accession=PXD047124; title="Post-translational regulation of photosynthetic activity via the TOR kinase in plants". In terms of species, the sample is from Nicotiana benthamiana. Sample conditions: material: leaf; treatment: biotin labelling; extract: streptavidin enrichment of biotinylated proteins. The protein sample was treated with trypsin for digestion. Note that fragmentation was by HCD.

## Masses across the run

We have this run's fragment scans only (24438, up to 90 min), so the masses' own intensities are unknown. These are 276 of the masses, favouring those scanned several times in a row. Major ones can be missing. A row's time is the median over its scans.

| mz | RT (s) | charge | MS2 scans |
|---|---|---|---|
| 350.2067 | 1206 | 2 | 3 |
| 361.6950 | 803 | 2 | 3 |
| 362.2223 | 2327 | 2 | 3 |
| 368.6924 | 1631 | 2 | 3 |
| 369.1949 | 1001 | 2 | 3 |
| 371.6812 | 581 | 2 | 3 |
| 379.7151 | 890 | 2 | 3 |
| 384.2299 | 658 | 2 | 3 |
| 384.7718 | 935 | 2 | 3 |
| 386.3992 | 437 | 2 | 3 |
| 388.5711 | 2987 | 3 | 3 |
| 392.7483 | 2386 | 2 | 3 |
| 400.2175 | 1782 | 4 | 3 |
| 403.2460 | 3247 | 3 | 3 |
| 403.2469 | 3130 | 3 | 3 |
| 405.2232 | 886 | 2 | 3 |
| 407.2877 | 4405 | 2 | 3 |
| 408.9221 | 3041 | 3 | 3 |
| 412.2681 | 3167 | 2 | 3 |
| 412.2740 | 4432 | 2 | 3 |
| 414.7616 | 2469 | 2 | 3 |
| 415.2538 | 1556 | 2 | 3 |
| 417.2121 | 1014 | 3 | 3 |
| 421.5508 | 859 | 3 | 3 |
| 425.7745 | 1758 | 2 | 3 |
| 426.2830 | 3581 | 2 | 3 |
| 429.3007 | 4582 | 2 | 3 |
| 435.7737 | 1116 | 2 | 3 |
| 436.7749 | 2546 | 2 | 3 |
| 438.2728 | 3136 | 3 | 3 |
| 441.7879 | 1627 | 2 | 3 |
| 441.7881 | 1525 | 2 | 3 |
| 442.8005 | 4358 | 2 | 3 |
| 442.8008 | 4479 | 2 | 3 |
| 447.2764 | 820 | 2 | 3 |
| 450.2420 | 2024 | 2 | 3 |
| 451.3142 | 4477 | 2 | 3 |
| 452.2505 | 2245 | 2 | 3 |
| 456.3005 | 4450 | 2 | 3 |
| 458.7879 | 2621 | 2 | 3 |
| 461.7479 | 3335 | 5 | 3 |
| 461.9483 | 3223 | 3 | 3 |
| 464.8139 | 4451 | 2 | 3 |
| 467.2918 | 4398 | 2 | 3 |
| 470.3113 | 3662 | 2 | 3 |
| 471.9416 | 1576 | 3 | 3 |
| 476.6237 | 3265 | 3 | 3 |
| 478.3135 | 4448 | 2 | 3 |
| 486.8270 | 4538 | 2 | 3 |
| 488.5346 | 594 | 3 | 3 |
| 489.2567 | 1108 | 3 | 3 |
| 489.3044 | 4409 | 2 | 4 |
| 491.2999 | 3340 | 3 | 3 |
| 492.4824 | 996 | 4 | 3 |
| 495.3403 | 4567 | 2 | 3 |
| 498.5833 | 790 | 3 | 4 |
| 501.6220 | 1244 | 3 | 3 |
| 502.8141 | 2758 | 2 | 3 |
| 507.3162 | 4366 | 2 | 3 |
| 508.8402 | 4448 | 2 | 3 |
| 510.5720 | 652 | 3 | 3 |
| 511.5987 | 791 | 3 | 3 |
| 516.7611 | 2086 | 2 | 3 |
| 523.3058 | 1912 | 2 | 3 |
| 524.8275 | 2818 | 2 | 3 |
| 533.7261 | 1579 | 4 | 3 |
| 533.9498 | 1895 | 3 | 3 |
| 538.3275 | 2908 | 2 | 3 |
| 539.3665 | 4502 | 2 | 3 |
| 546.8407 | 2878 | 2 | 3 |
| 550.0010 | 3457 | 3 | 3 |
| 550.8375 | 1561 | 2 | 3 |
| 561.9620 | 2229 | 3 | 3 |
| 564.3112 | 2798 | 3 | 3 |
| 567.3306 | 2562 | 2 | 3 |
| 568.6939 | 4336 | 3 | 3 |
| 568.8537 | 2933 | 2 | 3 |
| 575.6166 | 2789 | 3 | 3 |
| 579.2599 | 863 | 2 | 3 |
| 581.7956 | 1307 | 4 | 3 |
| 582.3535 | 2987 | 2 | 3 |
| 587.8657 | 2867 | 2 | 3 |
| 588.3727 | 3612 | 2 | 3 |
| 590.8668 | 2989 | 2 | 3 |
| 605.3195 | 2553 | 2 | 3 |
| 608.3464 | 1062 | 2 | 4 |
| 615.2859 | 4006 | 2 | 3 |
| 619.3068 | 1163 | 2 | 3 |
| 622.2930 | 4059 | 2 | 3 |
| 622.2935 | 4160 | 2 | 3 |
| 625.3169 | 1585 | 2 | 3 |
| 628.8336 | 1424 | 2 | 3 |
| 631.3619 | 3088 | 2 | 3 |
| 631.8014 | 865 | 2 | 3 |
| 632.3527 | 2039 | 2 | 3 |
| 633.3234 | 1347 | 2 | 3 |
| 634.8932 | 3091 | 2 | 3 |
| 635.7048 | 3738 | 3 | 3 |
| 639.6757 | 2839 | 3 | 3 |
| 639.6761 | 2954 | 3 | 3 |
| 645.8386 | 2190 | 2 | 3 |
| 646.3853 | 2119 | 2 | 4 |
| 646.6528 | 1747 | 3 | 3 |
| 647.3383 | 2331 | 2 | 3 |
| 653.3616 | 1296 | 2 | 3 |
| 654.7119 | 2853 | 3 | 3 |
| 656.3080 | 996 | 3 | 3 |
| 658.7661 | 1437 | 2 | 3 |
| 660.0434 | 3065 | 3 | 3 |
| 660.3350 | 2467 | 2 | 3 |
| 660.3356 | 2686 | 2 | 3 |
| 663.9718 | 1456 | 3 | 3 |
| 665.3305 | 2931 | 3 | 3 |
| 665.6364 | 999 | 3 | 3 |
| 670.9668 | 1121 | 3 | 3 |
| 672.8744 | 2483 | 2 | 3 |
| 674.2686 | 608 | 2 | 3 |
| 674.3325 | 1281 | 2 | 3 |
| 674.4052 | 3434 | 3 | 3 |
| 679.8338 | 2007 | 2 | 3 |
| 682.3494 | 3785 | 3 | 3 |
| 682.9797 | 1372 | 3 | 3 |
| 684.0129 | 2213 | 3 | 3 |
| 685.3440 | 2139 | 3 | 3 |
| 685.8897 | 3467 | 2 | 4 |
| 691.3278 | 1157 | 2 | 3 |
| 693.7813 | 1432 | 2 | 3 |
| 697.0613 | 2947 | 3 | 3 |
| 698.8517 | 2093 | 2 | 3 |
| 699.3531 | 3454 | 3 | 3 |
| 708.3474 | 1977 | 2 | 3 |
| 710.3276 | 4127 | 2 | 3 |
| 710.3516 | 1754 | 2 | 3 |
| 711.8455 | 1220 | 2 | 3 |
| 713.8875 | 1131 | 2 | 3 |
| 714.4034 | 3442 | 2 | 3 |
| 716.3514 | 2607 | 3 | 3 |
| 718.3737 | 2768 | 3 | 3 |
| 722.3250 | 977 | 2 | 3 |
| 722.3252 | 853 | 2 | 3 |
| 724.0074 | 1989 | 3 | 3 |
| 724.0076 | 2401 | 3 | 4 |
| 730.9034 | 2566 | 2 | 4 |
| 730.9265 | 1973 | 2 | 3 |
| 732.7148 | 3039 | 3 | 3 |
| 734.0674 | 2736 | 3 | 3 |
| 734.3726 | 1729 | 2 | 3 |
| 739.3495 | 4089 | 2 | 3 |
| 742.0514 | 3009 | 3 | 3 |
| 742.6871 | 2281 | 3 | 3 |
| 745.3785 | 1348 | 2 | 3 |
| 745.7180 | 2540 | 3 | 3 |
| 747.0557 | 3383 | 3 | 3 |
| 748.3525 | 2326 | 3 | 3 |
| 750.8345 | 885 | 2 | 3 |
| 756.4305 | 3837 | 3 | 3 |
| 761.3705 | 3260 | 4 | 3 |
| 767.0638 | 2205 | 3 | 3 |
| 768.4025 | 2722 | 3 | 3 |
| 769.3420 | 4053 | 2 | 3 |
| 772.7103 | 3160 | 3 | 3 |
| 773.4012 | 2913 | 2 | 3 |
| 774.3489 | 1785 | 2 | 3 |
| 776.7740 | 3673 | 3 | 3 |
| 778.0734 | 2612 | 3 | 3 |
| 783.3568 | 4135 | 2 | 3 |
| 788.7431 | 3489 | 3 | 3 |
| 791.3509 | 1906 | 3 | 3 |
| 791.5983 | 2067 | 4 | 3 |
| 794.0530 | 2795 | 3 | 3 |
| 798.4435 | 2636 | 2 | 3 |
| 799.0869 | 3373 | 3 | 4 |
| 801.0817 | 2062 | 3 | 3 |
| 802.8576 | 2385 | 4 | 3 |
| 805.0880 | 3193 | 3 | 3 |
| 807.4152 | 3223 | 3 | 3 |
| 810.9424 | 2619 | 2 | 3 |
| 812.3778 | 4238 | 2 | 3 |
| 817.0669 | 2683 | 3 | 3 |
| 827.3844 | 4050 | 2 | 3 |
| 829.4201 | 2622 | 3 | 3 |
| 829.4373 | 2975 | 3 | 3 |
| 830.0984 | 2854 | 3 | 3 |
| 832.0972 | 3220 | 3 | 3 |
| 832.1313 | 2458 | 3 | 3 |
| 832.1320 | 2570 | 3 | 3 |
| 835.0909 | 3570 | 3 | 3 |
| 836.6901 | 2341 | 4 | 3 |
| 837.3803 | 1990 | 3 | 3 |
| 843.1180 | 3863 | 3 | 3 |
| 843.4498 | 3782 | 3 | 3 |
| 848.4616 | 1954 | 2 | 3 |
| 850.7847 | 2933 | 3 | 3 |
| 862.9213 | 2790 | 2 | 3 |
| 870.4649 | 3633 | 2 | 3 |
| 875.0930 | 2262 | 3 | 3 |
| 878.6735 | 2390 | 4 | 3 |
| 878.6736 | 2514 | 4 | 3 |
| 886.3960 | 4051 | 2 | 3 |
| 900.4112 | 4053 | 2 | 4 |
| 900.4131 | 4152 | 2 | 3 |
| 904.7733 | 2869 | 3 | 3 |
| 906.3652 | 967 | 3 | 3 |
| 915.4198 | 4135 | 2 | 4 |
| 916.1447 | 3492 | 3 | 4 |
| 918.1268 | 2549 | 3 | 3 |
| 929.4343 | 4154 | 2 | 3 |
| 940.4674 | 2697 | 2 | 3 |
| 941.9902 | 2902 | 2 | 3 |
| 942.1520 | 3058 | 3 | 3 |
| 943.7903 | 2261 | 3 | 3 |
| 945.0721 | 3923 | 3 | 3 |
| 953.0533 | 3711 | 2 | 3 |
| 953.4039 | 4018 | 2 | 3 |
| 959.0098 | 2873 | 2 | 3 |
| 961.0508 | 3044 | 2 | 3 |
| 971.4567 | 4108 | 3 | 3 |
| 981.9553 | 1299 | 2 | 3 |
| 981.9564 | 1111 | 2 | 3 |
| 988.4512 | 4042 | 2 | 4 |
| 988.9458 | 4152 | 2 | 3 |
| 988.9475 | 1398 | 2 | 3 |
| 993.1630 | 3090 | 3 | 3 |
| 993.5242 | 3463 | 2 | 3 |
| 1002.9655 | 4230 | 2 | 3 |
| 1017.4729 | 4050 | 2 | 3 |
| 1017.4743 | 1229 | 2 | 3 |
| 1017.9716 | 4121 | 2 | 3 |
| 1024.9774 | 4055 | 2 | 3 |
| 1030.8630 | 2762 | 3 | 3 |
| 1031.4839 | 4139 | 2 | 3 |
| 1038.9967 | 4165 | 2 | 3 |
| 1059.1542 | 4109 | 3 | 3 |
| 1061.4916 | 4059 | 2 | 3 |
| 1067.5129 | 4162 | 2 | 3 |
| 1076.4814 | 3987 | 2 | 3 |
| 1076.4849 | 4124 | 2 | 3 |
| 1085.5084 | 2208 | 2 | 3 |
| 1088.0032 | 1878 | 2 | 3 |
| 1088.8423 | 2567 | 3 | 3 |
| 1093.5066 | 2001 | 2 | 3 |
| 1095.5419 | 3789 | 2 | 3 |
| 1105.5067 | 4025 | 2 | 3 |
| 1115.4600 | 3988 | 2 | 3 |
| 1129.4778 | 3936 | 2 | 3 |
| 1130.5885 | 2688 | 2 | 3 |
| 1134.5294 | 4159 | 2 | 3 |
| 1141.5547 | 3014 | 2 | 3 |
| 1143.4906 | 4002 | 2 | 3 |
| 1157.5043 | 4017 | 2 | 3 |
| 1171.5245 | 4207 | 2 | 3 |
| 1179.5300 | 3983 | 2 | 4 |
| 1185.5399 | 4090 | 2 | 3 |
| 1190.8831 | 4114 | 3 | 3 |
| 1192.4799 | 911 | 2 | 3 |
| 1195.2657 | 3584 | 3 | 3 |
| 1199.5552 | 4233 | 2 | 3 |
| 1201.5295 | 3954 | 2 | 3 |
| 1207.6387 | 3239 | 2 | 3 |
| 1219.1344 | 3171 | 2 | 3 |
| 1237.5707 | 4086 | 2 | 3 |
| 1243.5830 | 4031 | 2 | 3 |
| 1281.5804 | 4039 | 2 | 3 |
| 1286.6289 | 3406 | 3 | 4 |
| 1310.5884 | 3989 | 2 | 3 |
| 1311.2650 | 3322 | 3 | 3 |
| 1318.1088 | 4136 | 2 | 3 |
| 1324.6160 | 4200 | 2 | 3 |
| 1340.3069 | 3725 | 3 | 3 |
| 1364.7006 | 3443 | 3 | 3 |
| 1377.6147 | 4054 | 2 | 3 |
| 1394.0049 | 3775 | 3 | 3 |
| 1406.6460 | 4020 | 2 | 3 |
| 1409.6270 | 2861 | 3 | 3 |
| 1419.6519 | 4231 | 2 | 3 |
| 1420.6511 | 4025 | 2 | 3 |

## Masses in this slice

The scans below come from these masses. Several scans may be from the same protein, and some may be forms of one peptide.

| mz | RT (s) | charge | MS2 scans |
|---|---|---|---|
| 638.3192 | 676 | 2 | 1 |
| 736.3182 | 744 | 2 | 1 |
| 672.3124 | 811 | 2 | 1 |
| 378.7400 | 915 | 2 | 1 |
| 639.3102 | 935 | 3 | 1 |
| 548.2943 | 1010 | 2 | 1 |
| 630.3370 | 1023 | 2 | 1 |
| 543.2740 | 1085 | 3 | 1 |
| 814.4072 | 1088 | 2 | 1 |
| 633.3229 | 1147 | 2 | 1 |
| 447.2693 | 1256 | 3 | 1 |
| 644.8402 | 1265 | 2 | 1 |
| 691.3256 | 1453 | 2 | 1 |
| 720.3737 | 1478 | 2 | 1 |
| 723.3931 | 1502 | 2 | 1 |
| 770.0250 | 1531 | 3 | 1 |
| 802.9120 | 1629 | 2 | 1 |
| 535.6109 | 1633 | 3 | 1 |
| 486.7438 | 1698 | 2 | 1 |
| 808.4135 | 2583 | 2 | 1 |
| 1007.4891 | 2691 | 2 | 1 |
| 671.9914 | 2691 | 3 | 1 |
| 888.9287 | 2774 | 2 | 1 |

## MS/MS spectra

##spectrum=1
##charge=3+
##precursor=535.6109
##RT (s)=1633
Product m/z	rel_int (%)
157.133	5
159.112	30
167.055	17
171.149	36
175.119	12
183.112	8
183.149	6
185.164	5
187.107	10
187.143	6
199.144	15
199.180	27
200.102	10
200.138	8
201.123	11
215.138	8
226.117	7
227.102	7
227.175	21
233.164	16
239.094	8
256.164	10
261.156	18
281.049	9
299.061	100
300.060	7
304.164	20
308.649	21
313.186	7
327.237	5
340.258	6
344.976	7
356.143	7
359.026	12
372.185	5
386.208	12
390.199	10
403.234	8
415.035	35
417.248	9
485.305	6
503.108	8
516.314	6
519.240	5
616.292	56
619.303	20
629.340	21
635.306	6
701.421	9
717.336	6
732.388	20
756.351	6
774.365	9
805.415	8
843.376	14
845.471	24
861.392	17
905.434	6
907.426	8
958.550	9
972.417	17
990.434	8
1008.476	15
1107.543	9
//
Assignments: 261.156 y2; 390.199 y3; 519.240 y4; 616.292 y5; 308.649 y5++; 717.336 y6; 774.365 y7; 861.392 y8; 990.434 y9; 199.144 b2; 256.164 b3; 372.185 y3-H2O; 756.351 y7-H2O; 843.376 y8-H2O; 972.417 y9-H2O; 171.149 a2; 304.164 int(GVF); 356.143 int(PEE); 403.234 int(VGVF); 417.248 int(GVFL)
Rank 1: VVGVFLESGTPEENK
Chance of being right: 99%

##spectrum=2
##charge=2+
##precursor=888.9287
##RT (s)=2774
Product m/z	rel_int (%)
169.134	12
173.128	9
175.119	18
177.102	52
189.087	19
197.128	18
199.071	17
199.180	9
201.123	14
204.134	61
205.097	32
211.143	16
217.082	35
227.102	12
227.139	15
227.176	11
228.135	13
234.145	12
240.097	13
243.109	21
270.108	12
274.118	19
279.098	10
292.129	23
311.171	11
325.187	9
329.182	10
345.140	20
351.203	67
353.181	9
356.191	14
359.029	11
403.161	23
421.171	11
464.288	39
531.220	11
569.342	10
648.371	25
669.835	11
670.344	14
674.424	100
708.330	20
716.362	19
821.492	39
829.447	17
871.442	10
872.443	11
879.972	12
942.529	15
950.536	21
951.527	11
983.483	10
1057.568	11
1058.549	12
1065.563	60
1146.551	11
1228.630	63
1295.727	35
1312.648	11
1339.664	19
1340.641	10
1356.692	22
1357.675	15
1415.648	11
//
Assignments: 204.134 y2; 351.203 y3; 464.288 y4; 674.424 y6; 821.492 y7; 950.536 y8; 1065.563 y9; 1228.630 y10; 1356.692 y11; 205.097 b2; 292.129 b3; 421.171 b4; 1339.664 y11-NH3; 669.835 y11-H2O++; 274.118 b3-H2O; 403.161 b4-H2O; 531.220 b5-H2O; 177.102 a2; 189.087 int(SE-CO); 199.071 int(SE-H2O); 199.180 int(LL-CO); 211.143 int(PL); 217.082 int(SE); 227.176 int(LL); 279.098 int(YD); 345.140 int(SEQ)
Rank 1: GFSEQYDEFPLLFGK
Chance of being right: 99%

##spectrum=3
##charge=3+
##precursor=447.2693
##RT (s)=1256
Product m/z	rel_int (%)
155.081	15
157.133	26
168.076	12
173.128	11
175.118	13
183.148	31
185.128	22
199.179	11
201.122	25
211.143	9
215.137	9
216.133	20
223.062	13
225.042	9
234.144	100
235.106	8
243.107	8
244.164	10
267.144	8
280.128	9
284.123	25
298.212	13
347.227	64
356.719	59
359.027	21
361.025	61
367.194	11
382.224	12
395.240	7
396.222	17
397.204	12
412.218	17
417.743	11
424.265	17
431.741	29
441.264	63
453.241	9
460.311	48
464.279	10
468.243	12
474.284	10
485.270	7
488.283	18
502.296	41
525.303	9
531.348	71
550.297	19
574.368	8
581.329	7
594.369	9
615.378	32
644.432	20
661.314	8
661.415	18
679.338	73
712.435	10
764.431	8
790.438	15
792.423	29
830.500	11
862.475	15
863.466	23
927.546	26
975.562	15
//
Assignments: 234.144 y2; 347.227 y3; 460.311 y4; 531.348 y5; 644.432 y6; 830.500 y8; 927.546 y9; 464.279 y9++; 216.133 y2-H2O; 168.076 b2-H2O; 267.144 b3-H2O; 395.240 b4-H2O; 396.222 b4-NH3; 550.297 b6-NH3; 679.338 b7-NH3; 792.423 b8-NH3; 862.475 b9-H2O; 863.466 b9-NH3; 431.741 b9-H2O++; 975.562 b10-H2O; 488.283 b10-H2O++; 441.264 prec-H2O+++; 155.081 int(PG); 157.133 int(LA-CO); 173.128 int(IS-CO); 185.128 int(LA); 201.122 int(IS); 284.123 int(PGE); 298.212 int(LAI); 397.204 int(PGEL); 412.218 int(KPGE); 468.243 int(PGELA); 581.329 int(PGELAI)
Rank 1: QGVKPGELAIISK
Chance of being right: 99%

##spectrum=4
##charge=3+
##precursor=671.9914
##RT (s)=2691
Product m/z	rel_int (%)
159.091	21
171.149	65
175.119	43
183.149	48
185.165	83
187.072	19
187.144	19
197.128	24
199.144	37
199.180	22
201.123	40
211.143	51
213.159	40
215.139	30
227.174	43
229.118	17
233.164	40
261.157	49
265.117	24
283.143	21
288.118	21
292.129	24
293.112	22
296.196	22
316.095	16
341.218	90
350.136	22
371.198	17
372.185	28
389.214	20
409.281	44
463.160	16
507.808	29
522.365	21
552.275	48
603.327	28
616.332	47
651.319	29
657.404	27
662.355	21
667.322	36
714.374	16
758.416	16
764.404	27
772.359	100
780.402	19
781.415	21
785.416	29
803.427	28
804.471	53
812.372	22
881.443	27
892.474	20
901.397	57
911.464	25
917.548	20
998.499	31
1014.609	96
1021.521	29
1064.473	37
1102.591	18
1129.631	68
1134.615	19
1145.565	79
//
Assignments: 389.214 y3; 552.275 y4; 772.359 y6; 901.397 y7; 1064.473 y8; 261.157 b2; 803.427 b8; 372.185 y3-NH3; 714.374 b7-H2O; 785.416 b8-H2O; 233.164 a2; 288.118 int(TEG); 350.136 int(YEG)
Rank 1: LFTEGIAAFYEGYYQNK
Chance of being right: 90%

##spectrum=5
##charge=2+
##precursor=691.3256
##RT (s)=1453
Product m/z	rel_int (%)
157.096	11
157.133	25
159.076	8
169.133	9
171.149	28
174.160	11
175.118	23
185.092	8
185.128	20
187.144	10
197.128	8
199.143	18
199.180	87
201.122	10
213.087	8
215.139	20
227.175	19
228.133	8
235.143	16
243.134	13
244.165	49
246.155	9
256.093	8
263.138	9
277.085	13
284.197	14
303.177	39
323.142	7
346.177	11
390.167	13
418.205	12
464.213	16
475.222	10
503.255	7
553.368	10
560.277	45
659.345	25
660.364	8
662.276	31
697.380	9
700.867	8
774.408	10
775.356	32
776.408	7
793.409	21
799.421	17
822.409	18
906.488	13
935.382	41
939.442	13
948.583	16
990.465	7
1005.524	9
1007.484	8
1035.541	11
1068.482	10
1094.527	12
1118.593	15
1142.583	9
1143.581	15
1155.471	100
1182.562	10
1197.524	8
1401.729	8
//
Assignments: 175.118 y1; 303.177 y2; 418.205 y3; 662.276 y5; 775.356 y6; 935.382 y7; 1155.471 y9; 227.175 b2; 284.197 b3; 199.180 a2
Rank 1: LIGYC(+57.02)IEDDQR
Chance of being right: 99%
Further peaks fit a co-eluting peptide: VVM(+15.99)ELYADTVPK/2 at m/z 690.86, with 199.143 b2; 244.165 y2; 346.177 b3; 475.222 b4; 793.409 y7; 822.409 b7; 906.488 y8; 1182.562 y10

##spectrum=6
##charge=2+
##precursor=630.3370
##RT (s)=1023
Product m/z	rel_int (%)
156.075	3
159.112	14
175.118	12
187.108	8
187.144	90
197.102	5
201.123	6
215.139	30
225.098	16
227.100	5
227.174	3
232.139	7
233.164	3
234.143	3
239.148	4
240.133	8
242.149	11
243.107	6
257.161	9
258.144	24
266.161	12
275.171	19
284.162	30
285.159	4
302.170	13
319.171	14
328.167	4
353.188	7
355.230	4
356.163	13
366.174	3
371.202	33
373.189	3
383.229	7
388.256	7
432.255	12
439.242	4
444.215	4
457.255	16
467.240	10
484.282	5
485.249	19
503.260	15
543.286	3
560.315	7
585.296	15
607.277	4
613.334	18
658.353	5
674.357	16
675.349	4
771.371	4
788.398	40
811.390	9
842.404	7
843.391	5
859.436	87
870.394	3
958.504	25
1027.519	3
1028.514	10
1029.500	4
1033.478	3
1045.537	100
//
Assignments: 175.118 y1; 232.139 y2; 319.171 y3; 432.255 y4; 560.315 y5; 674.357 y6; 788.398 y7; 859.436 y8; 958.504 y9; 1045.537 y10; 215.139 b2; 302.170 b3; 543.286 y5-NH3; 771.371 y7-NH3; 842.404 y8-NH3; 1027.519 y10-H2O; 1028.514 y10-NH3; 284.162 b3-H2O; 383.229 b4-H2O; 811.390 b8-NH3; 187.144 a2; 159.112 int(SV-CO); 187.108 int(SV); 201.123 int(LS); 240.133 int(SVA-H2O); 242.149 int(QL); 243.107 int(NQ); 258.144 int(SVA)
Rank 1: TLSVANNQLSGR
Chance of being right: 99%

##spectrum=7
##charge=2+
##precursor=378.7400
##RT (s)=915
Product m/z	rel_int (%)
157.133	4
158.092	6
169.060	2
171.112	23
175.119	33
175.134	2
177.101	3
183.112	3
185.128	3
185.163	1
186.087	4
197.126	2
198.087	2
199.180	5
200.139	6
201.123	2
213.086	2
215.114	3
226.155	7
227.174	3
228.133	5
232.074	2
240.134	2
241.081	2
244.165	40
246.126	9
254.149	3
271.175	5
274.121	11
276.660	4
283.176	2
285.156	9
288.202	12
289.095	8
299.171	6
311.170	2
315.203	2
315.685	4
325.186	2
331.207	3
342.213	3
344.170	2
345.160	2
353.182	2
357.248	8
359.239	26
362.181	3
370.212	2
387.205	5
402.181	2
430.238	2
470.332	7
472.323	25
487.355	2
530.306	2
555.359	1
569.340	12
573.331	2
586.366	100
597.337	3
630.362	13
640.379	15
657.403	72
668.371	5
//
Assignments: 175.119 y1; 288.202 y2; 359.239 y3; 472.323 y4; 586.366 y5; 657.403 y6; 171.112 b2; 285.156 b3; 158.092 y1-NH3; 271.175 y2-NH3; 342.213 y3-NH3; 569.340 y5-NH3; 640.379 y6-NH3; 157.133 int(LA-CO); 185.128 int(LA); 186.087 int(AN); 200.139 int(NL-CO); 228.133 int(NL); 299.171 int(ANL)
Rank 1: VANLALR
Chance of being right: 99%
Further peaks fit a co-eluting peptide: GAC(+57.02)LLPK/2 at m/z 379.72, with 244.165 y2; 289.095 b3; 357.248 y3; 402.181 b4; 470.332 y4; 630.362 y5

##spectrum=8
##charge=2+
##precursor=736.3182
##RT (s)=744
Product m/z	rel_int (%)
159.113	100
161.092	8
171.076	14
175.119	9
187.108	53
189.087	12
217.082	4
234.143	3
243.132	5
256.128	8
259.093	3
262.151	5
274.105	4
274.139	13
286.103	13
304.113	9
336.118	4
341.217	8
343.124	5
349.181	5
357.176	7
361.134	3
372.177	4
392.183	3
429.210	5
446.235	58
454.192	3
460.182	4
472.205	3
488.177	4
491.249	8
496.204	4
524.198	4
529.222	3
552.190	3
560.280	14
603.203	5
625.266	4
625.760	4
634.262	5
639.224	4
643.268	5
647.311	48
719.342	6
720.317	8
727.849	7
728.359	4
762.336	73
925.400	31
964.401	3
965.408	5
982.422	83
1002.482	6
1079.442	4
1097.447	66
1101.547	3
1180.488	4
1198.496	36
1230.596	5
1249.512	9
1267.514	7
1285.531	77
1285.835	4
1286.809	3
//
Assignments: 175.119 y1; 262.151 y2; 349.181 y3; 446.235 y4; 560.280 y5; 647.311 y6; 762.336 y7; 925.400 y8; 982.422 y9; 1097.447 y10; 1198.496 y11; 1285.531 y12; 643.268 y12++; 187.108 b2; 274.139 b3; 429.210 y4-NH3; 1079.442 y10-H2O; 1180.488 y11-H2O; 1267.514 y12-H2O; 634.262 y12-H2O++; 256.128 b3-H2O; 357.176 b4-H2O; 472.205 b5-H2O; 529.222 b6-H2O; 159.113 a2; 161.092 int(ST-CO); 171.076 int(ST-H2O); 189.087 int(ST); 217.082 int(TD); 274.105 int(TDG); 286.103 int(STD-H2O); 304.113 int(STD); 336.118 int(DGY); 361.134 int(STDG)
Rank 1: SVSTDGYDSNPSSR
Chance of being right: 99%

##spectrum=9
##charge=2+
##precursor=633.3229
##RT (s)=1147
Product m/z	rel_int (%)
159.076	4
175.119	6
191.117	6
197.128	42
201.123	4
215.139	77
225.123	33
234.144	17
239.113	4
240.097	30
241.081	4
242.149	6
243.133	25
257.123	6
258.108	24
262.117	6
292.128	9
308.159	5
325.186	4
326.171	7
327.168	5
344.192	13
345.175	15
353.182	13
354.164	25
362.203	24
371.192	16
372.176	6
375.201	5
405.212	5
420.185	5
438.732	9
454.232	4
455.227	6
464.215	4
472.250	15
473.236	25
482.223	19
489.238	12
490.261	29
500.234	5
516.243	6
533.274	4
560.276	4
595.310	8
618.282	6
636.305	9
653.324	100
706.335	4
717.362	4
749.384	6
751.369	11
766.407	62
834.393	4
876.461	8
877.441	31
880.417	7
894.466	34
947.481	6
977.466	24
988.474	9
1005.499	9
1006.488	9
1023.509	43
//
Assignments: 234.144 y2; 362.203 y3; 490.261 y4; 653.324 y5; 327.168 y5++; 766.407 y6; 894.466 y7; 1023.509 y8; 243.133 b2; 372.176 b3; 500.234 b4; 344.192 y3-H2O; 345.175 y3-NH3; 472.250 y4-H2O; 473.236 y4-NH3; 749.384 y6-NH3; 876.461 y7-H2O; 877.441 y7-NH3; 438.732 y7-H2O++; 1005.499 y8-H2O; 1006.488 y8-NH3; 225.123 b2-H2O; 354.164 b3-H2O; 482.223 b4-H2O; 595.310 b5-H2O; 215.139 a2; 240.097 int(EQ-H2O); 242.149 int(QL); 257.123 int(QQ); 258.108 int(EQ); 292.128 int(YQ); 353.182 int(LEQ-H2O); 371.192 int(LEQ); 405.212 int(QLY); 420.185 int(YQQ); 533.274 int(QLYQ)
Rank 1: ELEQLYQQSK
Chance of being right: 99%

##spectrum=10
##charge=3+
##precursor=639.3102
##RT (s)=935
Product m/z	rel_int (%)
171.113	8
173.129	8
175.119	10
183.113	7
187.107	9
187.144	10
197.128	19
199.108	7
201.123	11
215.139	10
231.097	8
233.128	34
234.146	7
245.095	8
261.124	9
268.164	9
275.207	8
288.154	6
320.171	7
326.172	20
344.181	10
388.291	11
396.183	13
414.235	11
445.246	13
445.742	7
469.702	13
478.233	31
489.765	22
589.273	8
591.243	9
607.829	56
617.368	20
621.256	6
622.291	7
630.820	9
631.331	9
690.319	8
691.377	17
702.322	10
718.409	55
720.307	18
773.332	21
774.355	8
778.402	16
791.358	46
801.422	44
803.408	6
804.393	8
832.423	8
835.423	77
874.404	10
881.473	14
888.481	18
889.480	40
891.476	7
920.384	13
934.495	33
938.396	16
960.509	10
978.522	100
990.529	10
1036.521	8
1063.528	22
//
Assignments: 275.207 y2; 388.291 y3; 718.409 y7; 881.473 y8; 978.522 y9; 489.765 y9++; 199.108 b2; 621.256 b6; 791.358 b8; 938.396 b9; 960.509 y9-H2O; 920.384 b9-H2O; 171.113 a2; 414.235 int(GDIK); 591.243 int(PYTGGD)
Rank 1: TPTM(+15.99)SSVAM(+15.99)PYTGGDIKK
Chance of being right: 98%

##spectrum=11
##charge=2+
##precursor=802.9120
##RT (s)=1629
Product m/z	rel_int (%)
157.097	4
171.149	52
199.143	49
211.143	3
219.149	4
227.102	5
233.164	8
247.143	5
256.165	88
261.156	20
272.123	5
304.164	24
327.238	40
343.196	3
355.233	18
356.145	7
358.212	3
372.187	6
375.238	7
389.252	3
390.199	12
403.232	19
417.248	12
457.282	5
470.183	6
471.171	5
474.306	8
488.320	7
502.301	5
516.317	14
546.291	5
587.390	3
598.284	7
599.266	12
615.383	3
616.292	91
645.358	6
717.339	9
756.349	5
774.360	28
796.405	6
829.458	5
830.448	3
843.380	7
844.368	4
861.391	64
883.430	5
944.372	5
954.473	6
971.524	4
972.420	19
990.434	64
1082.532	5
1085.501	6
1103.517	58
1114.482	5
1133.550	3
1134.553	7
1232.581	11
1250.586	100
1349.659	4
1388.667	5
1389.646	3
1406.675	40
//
Same neutral mass as scan 1, at another charge and at about the same time. Recurring here: scan 1's b3, y2, y3, y5, y6, y7, y8 and y9.
Assignments: 261.156 y2; 390.199 y3; 616.292 y5; 717.339 y6; 774.360 y7; 861.391 y8; 990.434 y9; 1103.517 y10; 1250.586 y11; 1349.659 y12; 1406.675 y13; 199.143 b2; 256.165 b3; 355.233 b4; 502.301 b5; 615.383 b6; 372.187 y3-H2O; 598.284 y5-H2O; 599.266 y5-NH3; 756.349 y7-H2O; 843.380 y8-H2O; 844.368 y8-NH3; 972.420 y9-H2O; 1085.501 y10-H2O; 1232.581 y11-H2O; 1388.667 y13-H2O; 1389.646 y13-NH3; 971.524 b10-H2O; 171.149 a2; 327.238 a4; 474.306 a5; 587.390 a6; 157.097 int(VG); 219.149 int(VF-CO); 227.102 int(PE); 247.143 int(VF); 304.164 int(GVF); 356.145 int(PEE); 403.232 int(VGVF); 417.248 int(GVFL); 470.183 int(PEEN)
Rank 1: VVGVFLESGTPEENK
Chance of being right: 99%

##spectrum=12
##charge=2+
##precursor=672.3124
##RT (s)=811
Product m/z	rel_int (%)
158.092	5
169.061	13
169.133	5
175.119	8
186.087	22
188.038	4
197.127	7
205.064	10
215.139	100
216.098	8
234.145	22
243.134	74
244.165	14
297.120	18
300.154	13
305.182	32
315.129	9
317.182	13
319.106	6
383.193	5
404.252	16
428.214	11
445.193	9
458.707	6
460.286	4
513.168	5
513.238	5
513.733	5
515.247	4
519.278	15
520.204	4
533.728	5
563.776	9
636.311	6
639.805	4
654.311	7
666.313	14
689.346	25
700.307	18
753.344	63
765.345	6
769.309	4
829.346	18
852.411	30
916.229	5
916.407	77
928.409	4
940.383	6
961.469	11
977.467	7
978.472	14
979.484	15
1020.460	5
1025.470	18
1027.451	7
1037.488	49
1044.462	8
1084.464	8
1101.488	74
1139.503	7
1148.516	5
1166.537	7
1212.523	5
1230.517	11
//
Assignments: 234.145 y2; 305.182 y3; 404.252 y4; 519.278 y5; 666.313 y6; 753.344 y7; 916.407 y8; 458.707 y8++; 1044.462 y9; 1101.488 y10; 243.134 b2; 300.154 b3; 428.214 b4; 689.346 y7-CH4SO; 852.411 y8-CH4SO; 513.733 y9-H2O++; 1037.488 y10-CH4SO; 1084.464 y10-NH3; 1166.537 y11-CH4SO; 1212.523 y11-H2O; 215.139 a2; 158.092 int(GQ-CO); 186.087 int(GQ); 297.120 int(EGQ-H2O); 315.129 int(EGQ); 513.168 int(YSM(+15.99)D)
Rank 1: LEGQYSM(+15.99)DVASK
Chance of being right: 99%

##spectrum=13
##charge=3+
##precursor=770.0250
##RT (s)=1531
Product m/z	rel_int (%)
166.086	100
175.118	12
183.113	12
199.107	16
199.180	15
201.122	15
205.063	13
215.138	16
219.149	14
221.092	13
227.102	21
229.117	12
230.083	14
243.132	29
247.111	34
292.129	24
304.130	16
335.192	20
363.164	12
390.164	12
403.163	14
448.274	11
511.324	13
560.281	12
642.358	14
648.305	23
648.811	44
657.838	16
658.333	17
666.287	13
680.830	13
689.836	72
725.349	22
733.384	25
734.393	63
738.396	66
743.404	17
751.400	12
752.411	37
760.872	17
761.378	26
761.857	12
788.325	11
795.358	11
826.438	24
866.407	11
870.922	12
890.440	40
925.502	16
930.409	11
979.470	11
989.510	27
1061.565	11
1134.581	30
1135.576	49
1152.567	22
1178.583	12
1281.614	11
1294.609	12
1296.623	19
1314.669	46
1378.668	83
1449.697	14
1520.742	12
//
Assignments: 335.192 y3; 448.274 y4; 642.358 y6; 743.404 y7; 890.440 y8; 989.510 y9; 1152.567 y10; 1281.614 y11; 1378.668 y12; 689.836 y12++; 1449.697 y13; 725.349 y13++; 1520.742 y14; 760.872 y14++; 870.922 y16++; 247.111 b2; 304.130 b3; 788.325 b7; 930.409 b9; 826.438 y8-CH4SO; 1314.669 y12-CH4SO; 657.838 y12-CH4SO++; 680.830 y12-H2O++; 183.113 b2-CH4SO; 866.407 b9-CH4SO; 292.129 int(GYA); 363.164 int(GYAA); 390.164 int(PEY); 658.333 y12-CH4SO++ iso1; 761.378 y14++ iso1
Rank 1: VM(+15.99)GTYGYAAPEYVM(+15.99)TGHLTSK
Chance of being right: 99%

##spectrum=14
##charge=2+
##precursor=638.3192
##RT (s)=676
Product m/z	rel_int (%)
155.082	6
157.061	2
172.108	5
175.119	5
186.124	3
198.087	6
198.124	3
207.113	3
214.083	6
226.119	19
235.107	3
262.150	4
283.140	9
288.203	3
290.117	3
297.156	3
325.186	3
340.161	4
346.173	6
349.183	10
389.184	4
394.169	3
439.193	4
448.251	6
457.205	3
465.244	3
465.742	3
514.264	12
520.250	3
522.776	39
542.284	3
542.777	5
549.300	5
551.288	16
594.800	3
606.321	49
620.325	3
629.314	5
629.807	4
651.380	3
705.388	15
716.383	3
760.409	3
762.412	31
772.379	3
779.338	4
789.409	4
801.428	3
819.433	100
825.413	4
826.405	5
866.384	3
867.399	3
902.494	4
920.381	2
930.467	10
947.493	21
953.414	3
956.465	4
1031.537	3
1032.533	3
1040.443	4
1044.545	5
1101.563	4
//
Assignments: 175.119 y1; 262.150 y2; 349.183 y3; 448.251 y4; 549.300 y5; 606.321 y6; 705.388 y7; 762.412 y8; 819.433 y9; 947.493 y10; 1044.545 y11; 522.776 y11++; 1101.563 y12; 551.288 y12++; 594.800 y13++; 457.205 b5; 801.428 y9-H2O; 930.467 y10-NH3; 465.244 y10-H2O++; 514.264 y11-NH3++; 542.284 y12-H2O++; 542.777 y12-NH3++; 157.061 b2-H2O; 214.083 b3-H2O; 439.193 b5-H2O; 629.314 prec-H2O++; 629.807 prec-NH3++; 155.082 int(GP); 198.124 int(PQ-CO); 226.119 int(PQ); 283.140 int(GPQ); 340.161 int(GPQG)
Rank 1: SSGPQGGVGTVSSR
Chance of being right: 99%

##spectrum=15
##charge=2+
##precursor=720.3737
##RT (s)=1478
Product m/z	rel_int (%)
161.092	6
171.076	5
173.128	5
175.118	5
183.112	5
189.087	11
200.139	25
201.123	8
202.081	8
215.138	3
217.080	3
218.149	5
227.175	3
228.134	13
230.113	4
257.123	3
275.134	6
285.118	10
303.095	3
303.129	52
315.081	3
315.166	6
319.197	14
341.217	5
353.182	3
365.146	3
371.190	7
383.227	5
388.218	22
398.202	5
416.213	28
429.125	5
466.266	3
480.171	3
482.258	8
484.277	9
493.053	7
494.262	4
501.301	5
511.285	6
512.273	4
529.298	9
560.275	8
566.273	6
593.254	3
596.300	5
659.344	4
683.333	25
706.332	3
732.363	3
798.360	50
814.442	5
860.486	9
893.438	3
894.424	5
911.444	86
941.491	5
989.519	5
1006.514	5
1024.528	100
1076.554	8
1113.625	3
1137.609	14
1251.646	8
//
Assignments: 218.149 y2; 319.197 y3; 482.258 y4; 596.300 y5; 683.333 y6; 798.360 y7; 911.444 y8; 1024.528 y9; 1137.609 y10; 1251.646 y11; 189.087 b2; 303.129 b3; 416.213 b4; 529.298 b5; 200.139 y2-H2O; 201.123 y2-NH3; 893.438 y8-H2O; 894.424 y8-NH3; 1006.514 y9-H2O; 171.076 b2-H2O; 285.118 b3-H2O; 398.202 b4-H2O; 511.285 b5-H2O; 512.273 b5-NH3; 161.092 a2; 275.134 a3; 388.218 a4; 501.301 a5; 202.081 int(SN); 227.175 int(IL); 228.134 int(NI); 315.166 int(SNI); 341.217 int(NIL); 365.146 int(SNY); 480.171 int(DSNY)
Rank 1: TSNILLDSNYTAK
Chance of being right: 99%

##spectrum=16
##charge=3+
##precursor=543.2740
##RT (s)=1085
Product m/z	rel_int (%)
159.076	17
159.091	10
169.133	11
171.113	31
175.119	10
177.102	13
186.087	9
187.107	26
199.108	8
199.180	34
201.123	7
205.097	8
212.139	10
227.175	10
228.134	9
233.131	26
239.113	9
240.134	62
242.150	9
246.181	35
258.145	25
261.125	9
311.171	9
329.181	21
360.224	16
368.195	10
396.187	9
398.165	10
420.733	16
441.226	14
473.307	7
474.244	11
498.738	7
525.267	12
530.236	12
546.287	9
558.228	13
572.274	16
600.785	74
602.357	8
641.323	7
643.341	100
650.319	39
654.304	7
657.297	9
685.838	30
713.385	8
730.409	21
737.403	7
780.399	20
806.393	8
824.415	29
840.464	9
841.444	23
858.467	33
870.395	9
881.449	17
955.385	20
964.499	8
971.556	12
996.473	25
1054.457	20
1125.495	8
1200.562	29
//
Assignments: 246.181 y2; 546.287 y5; 643.341 y6; 780.399 y7; 881.449 y8; 441.226 y8++; 996.473 y9; 498.738 y9++; 572.274 y10++; 1200.562 y11; 600.785 y11++; 650.319 y12++; 685.838 y13++; 159.076 b2; 258.145 b3; 329.181 b4; 240.134 b3-H2O; 311.171 b4-H2O; 171.113 int(VA); 177.102 int(GF-CO); 201.123 int(TV); 205.097 int(GF); 228.134 int(AVG); 239.113 int(TH); 398.165 int(PNGE)
Rank 1: GTVAVGFDTHPNGEVK
Chance of being right: 99%

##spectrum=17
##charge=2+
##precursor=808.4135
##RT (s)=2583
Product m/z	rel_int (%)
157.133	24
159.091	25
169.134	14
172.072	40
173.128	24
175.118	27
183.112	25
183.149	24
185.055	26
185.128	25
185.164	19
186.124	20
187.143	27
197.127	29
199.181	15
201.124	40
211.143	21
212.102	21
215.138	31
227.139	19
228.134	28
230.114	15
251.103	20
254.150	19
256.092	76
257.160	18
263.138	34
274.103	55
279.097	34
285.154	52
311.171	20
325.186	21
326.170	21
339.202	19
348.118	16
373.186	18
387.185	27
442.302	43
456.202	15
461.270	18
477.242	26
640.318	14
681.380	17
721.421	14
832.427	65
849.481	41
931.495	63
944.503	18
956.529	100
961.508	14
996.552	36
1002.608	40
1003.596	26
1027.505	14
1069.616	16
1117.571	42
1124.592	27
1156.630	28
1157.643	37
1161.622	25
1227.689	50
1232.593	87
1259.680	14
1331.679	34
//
Assignments: 175.118 y1; 477.242 y5; 832.427 y8; 931.495 y9; 1117.571 y10; 1232.593 y11; 1331.679 y12; 172.072 b2; 285.154 b3; 373.186 y4-NH3; 257.160 a3; 159.091 imm(W)
Rank 1: GNLVDWVNQLSASGR
Chance of being right: 99%
Further peaks fit a co-eluting peptide: DSAIASLPVEELIEK/2 at m/z 807.44, with 274.103 b3; 387.185 b4; 956.529 y8; 1069.616 y9; 1227.689 y11

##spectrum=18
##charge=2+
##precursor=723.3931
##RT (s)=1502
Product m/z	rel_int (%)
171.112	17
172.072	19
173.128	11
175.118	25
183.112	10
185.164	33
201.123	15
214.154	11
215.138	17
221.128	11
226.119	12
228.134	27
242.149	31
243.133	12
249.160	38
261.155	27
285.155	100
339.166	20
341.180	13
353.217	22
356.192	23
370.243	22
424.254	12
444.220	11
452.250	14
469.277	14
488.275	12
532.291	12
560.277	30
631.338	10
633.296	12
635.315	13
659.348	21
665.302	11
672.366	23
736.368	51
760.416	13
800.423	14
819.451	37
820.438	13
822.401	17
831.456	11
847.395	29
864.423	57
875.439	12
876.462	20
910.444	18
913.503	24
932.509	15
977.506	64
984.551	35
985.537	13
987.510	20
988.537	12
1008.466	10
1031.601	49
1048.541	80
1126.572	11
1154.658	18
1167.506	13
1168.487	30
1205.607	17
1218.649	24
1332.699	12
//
Assignments: 261.155 y3; 635.315 y6; 736.368 y7; 864.423 y8; 977.506 y9; 1048.541 y10; 1218.649 y12; 1332.699 y13; 228.134 b2; 285.155 b3; 469.277 b5; 672.366 y7-CH4SO; 800.423 y8-CH4SO; 847.395 y8-NH3; 913.503 y9-CH4SO; 984.551 y10-CH4SO; 1154.658 y12-CH4SO; 452.250 b5-NH3; 242.149 int(GLA); 356.192 int(NGLA)
Rank 1: INGLALQTM(+15.99)NLGGK
Chance of being right: 99%

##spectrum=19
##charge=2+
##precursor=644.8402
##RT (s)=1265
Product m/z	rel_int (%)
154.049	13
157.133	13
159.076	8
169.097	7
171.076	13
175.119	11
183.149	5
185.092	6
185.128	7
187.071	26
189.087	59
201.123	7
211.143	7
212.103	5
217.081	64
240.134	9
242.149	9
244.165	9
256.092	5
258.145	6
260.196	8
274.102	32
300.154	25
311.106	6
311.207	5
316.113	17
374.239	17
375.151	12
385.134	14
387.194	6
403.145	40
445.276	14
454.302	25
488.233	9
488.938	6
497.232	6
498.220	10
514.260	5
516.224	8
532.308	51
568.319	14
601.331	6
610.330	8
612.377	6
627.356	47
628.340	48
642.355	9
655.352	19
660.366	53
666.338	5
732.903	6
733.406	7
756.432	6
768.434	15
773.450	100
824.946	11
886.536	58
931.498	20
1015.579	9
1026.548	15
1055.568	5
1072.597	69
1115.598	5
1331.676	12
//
Assignments: 260.196 y2; 374.239 y3; 445.276 y4; 532.308 y5; 660.366 y6; 773.450 y7; 886.536 y8; 1015.579 y9; 1072.597 y10; 217.081 b2; 274.102 b3; 403.145 b4; 516.224 b5; 642.355 y6-H2O; 1055.568 y10-NH3; 256.092 b3-H2O; 385.134 b4-H2O; 498.220 b5-H2O; 189.087 a2; 375.151 a4; 488.233 a5; 159.076 int(SA); 187.071 int(EG); 242.149 int(LQ); 300.154 int(GEI); 316.113 int(EGE)
Rank 1: SEGEILQSANLK
Chance of being right: 99%

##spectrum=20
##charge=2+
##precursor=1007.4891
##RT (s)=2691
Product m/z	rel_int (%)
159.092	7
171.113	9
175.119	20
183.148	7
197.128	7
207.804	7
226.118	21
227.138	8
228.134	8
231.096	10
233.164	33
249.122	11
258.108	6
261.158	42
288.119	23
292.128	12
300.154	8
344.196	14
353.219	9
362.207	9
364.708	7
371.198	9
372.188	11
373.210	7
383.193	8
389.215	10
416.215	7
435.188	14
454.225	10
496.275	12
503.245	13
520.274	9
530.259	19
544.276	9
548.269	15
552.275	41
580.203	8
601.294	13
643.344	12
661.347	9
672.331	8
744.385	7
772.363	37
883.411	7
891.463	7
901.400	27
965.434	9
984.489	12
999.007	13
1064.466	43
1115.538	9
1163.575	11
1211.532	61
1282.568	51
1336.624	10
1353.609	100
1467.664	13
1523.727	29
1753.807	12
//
The same neutral mass as scan 4, at another charge and at about the same time. Shared peaks include that scan's b2, y3, y4, y6, y7 and y8.
Assignments: 389.215 y3; 552.275 y4; 772.363 y6; 901.400 y7; 1064.466 y8; 1211.532 y9; 1282.568 y10; 1353.609 y11; 1523.727 y13; 261.158 b2; 362.207 b3; 548.269 b5; 661.347 b6; 1753.807 b15; 372.188 y3-NH3; 344.196 b3-H2O; 530.259 b5-H2O; 643.344 b6-H2O; 233.164 a2; 520.274 a5; 171.113 int(GI); 231.096 int(TE); 249.122 int(FT); 288.119 int(TEG); 292.128 int(YQ); 300.154 int(EGI); 435.188 int(FTEG)
Rank 1: LFTEGIAAFYEGYYQNK
Chance of being right: 90%

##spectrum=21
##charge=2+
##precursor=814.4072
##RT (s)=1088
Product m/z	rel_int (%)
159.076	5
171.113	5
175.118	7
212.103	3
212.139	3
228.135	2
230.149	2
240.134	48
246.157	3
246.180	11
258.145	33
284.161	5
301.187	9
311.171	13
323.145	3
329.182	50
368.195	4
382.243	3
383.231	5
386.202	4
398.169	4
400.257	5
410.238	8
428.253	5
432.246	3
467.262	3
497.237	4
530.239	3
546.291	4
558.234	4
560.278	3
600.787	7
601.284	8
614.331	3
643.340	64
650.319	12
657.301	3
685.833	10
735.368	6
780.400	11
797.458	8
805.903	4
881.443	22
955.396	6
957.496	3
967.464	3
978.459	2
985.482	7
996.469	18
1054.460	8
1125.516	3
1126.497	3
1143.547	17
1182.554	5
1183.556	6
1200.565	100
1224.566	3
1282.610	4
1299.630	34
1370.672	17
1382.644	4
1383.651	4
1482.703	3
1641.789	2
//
Same neutral mass as scan 16, in a different charge state and at about the same time. The peaks in common include that scan's y6, y7, y8, y9, y11, y11++, y12++ and y13++.
Assignments: 246.180 y2; 432.246 y4; 546.291 y5; 643.340 y6; 780.400 y7; 881.443 y8; 996.469 y9; 1143.547 y10; 1200.565 y11; 600.787 y11++; 1299.630 y12; 650.319 y12++; 1370.672 y13; 685.833 y13++; 735.368 y14++; 159.076 b2; 258.145 b3; 329.182 b4; 428.253 b5; 985.482 b10; 1382.644 b14; 978.459 y9-H2O; 1125.516 y10-H2O; 1126.497 y10-NH3; 1182.554 y11-H2O; 1183.556 y11-NH3; 1282.610 y12-NH3; 240.134 b3-H2O; 311.171 b4-H2O; 410.238 b5-H2O; 467.262 b6-H2O; 614.331 b7-H2O; 967.464 b10-H2O; 230.149 a3; 301.187 a4; 400.257 a5; 805.903 prec-NH3++; 171.113 int(VA); 212.103 int(PN); 228.135 int(AVG); 398.169 int(PNGE); 497.237 int(PNGEV); 601.284 y11++ iso1; 1383.651 b14 iso1
Rank 1: GTVAVGFDTHPNGEVK
Chance of being right: 99%

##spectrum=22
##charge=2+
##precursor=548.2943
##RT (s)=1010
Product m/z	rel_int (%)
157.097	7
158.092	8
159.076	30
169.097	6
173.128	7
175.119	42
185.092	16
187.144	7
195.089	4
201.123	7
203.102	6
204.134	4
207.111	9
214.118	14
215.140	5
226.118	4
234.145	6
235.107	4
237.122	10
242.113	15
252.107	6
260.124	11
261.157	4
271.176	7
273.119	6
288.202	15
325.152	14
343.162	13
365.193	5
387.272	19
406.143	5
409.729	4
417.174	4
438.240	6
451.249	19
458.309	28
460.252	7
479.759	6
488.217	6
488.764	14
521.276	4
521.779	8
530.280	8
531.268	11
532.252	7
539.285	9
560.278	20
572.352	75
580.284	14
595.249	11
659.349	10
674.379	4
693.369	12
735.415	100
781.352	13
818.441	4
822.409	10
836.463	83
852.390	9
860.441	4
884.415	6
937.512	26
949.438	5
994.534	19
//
Assignments: 175.119 y1; 288.202 y2; 387.272 y3; 458.309 y4; 572.352 y5; 735.415 y6; 836.463 y7; 937.512 y8; 994.534 y9; 159.076 b2; 260.124 b3; 158.092 y1-NH3; 271.176 y2-NH3; 409.729 y7-H2O++; 460.252 y8-H2O++; 488.764 y9-H2O++; 242.113 b3-H2O; 343.162 b4-H2O; 539.285 prec-H2O++; 185.092 int(TT-H2O); 203.102 int(TT)
Rank 1: TGTTYNAVLR
Chance of being right: 99%

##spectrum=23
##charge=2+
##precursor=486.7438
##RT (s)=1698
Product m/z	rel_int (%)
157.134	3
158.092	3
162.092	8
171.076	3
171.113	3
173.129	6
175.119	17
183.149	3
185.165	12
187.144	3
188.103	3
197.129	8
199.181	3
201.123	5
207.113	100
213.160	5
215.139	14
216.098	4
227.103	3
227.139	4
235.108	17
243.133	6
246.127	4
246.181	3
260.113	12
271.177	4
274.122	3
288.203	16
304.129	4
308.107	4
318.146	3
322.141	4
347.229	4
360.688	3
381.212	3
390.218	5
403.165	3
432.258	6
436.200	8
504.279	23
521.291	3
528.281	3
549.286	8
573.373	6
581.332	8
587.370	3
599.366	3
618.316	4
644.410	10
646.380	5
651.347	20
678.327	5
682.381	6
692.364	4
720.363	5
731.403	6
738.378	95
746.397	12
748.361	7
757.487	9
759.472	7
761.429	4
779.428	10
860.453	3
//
Assignments: 175.119 y1; 288.203 y2; 504.279 y4; 651.347 y5; 738.378 y6; 235.108 b2; 322.141 b3; 158.092 y1-NH3; 271.177 y2-NH3; 720.363 y6-H2O; 360.688 y6-H2O++; 304.129 b3-H2O; 207.113 a2; 215.139 int(EL-CO); 243.133 int(EL)
Rank 1: SFSFSELR
Chance of being right: 99%

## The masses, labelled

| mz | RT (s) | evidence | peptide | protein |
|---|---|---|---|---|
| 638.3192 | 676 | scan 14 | SSGPQGGVGTVSSR | Uncharacterized membrane protein At1g16860-like (A0A1U7YPS0) |
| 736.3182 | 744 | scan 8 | SVSTDGYDSNPSSR | non-specific serine/threonine protein kinase (A0A1U7W3U3) |
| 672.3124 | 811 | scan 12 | LEGQYSM(+15.99)DVASK | non-specific serine/threonine protein kinase (A0A1U7W3U3) |
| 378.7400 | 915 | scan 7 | VANLALR | non-specific serine/threonine protein kinase (A0A1U7W3U3) |
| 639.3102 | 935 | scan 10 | TPTM(+15.99)SSVAM(+15.99)PYTGGDIKK | Uncharacterized membrane protein At1g16860-like (A0A1U7YPS0) |
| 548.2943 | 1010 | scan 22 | TGTTYNAVLR | Probable inactive receptor kinase At1g27190 (A0A1U7VBL7) |
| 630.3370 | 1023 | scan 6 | TLSVANNQLSGR | Probable inactive receptor kinase At1g27190 (A0A1U7VBL7) |
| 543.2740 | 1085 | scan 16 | GTVAVGFDTHPNGEVK | monodehydroascorbate reductase (NADH) (A0A1S3YUT4) |
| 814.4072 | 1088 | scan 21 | GTVAVGFDTHPNGEVK | monodehydroascorbate reductase (NADH) (A0A1S3YUT4) |
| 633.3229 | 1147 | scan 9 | ELEQLYQQSK | non-specific serine/threonine protein kinase (A0A1U7W3U3) |
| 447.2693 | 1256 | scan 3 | QGVKPGELAIISK | monodehydroascorbate reductase (NADH) (A0A1S3YUT4) |
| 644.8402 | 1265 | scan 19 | SEGEILQSANLK | non-specific serine/threonine protein kinase (A0A1U7W3U3) |
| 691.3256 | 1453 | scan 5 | LIGYC(+57.02)IEDDQR | a variant or close relative of non-specific serine/threonine protein kinase (A0A1U7W3U3) |
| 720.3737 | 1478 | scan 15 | TSNILLDSNYTAK | non-specific serine/threonine protein kinase (A0A1U7W3U3) |
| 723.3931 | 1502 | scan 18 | INGLALQTM(+15.99)NLGGK | Probable inactive receptor kinase At1g27190 (A0A1U7VBL7) |
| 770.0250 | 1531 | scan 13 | VM(+15.99)GTYGYAAPEYVM(+15.99)TGHLTSK | a variant or close relative of non-specific serine/threonine protein kinase (A0A1U7W3U3) |
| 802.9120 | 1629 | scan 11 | VVGVFLESGTPEENK | monodehydroascorbate reductase (NADH) (A0A1S3YUT4) |
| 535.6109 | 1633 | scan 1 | VVGVFLESGTPEENK | monodehydroascorbate reductase (NADH) (A0A1S3YUT4) |
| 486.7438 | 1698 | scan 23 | SFSFSELR | non-specific serine/threonine protein kinase (A0A1U7W3U3) |
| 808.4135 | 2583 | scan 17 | GNLVDWVNQLSASGR | Probable inactive receptor kinase At1g27190 (A0A1U7VBL7) |
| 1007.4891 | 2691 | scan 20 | LFTEGIAAFYEGYYQNK | monodehydroascorbate reductase (NADH) (A0A1S3YUT4) |
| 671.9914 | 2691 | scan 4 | LFTEGIAAFYEGYYQNK | monodehydroascorbate reductase (NADH) (A0A1S3YUT4) |
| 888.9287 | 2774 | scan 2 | GFSEQYDEFPLLFGK | Probable inactive receptor kinase At1g27190 (A0A1U7VBL7) |

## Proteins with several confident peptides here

- Scans 1, 3, 4, 11, 16, 20 and 21: 4 peptides of monodehydroascorbate reductase (NADH) (LOC107779915, A0A1S3YUT4, Nicotiana tabacum). These scans cover residues 27-39, 202-218, 225-240 and 391-405 of its 434 residues.
- Scans 2, 6, 17, 18 and 22: 5 peptides of Probable inactive receptor kinase At1g27190 (LOC104211792, A0A1U7VBL7, Nicotiana sylvestris). These scans cover residues 74-87, 173-184, 311-320, 512-526 and 580-594 of its 602 residues.
- Scans 5, 7, 8, 9, 12, 13, 15, 19 and 23: 9 peptides of non-specific serine/threonine protein kinase (LOC104224727, A0A1U7W3U3, Nicotiana sylvestris) or of its close relatives.
- Scans 10 and 14: 2 peptides of Uncharacterized membrane protein At1g16860-like (LOC104249280, A0A1U7YPS0, Nicotiana sylvestris). These scans cover residues 27-44 and 123-136 of its 472 residues.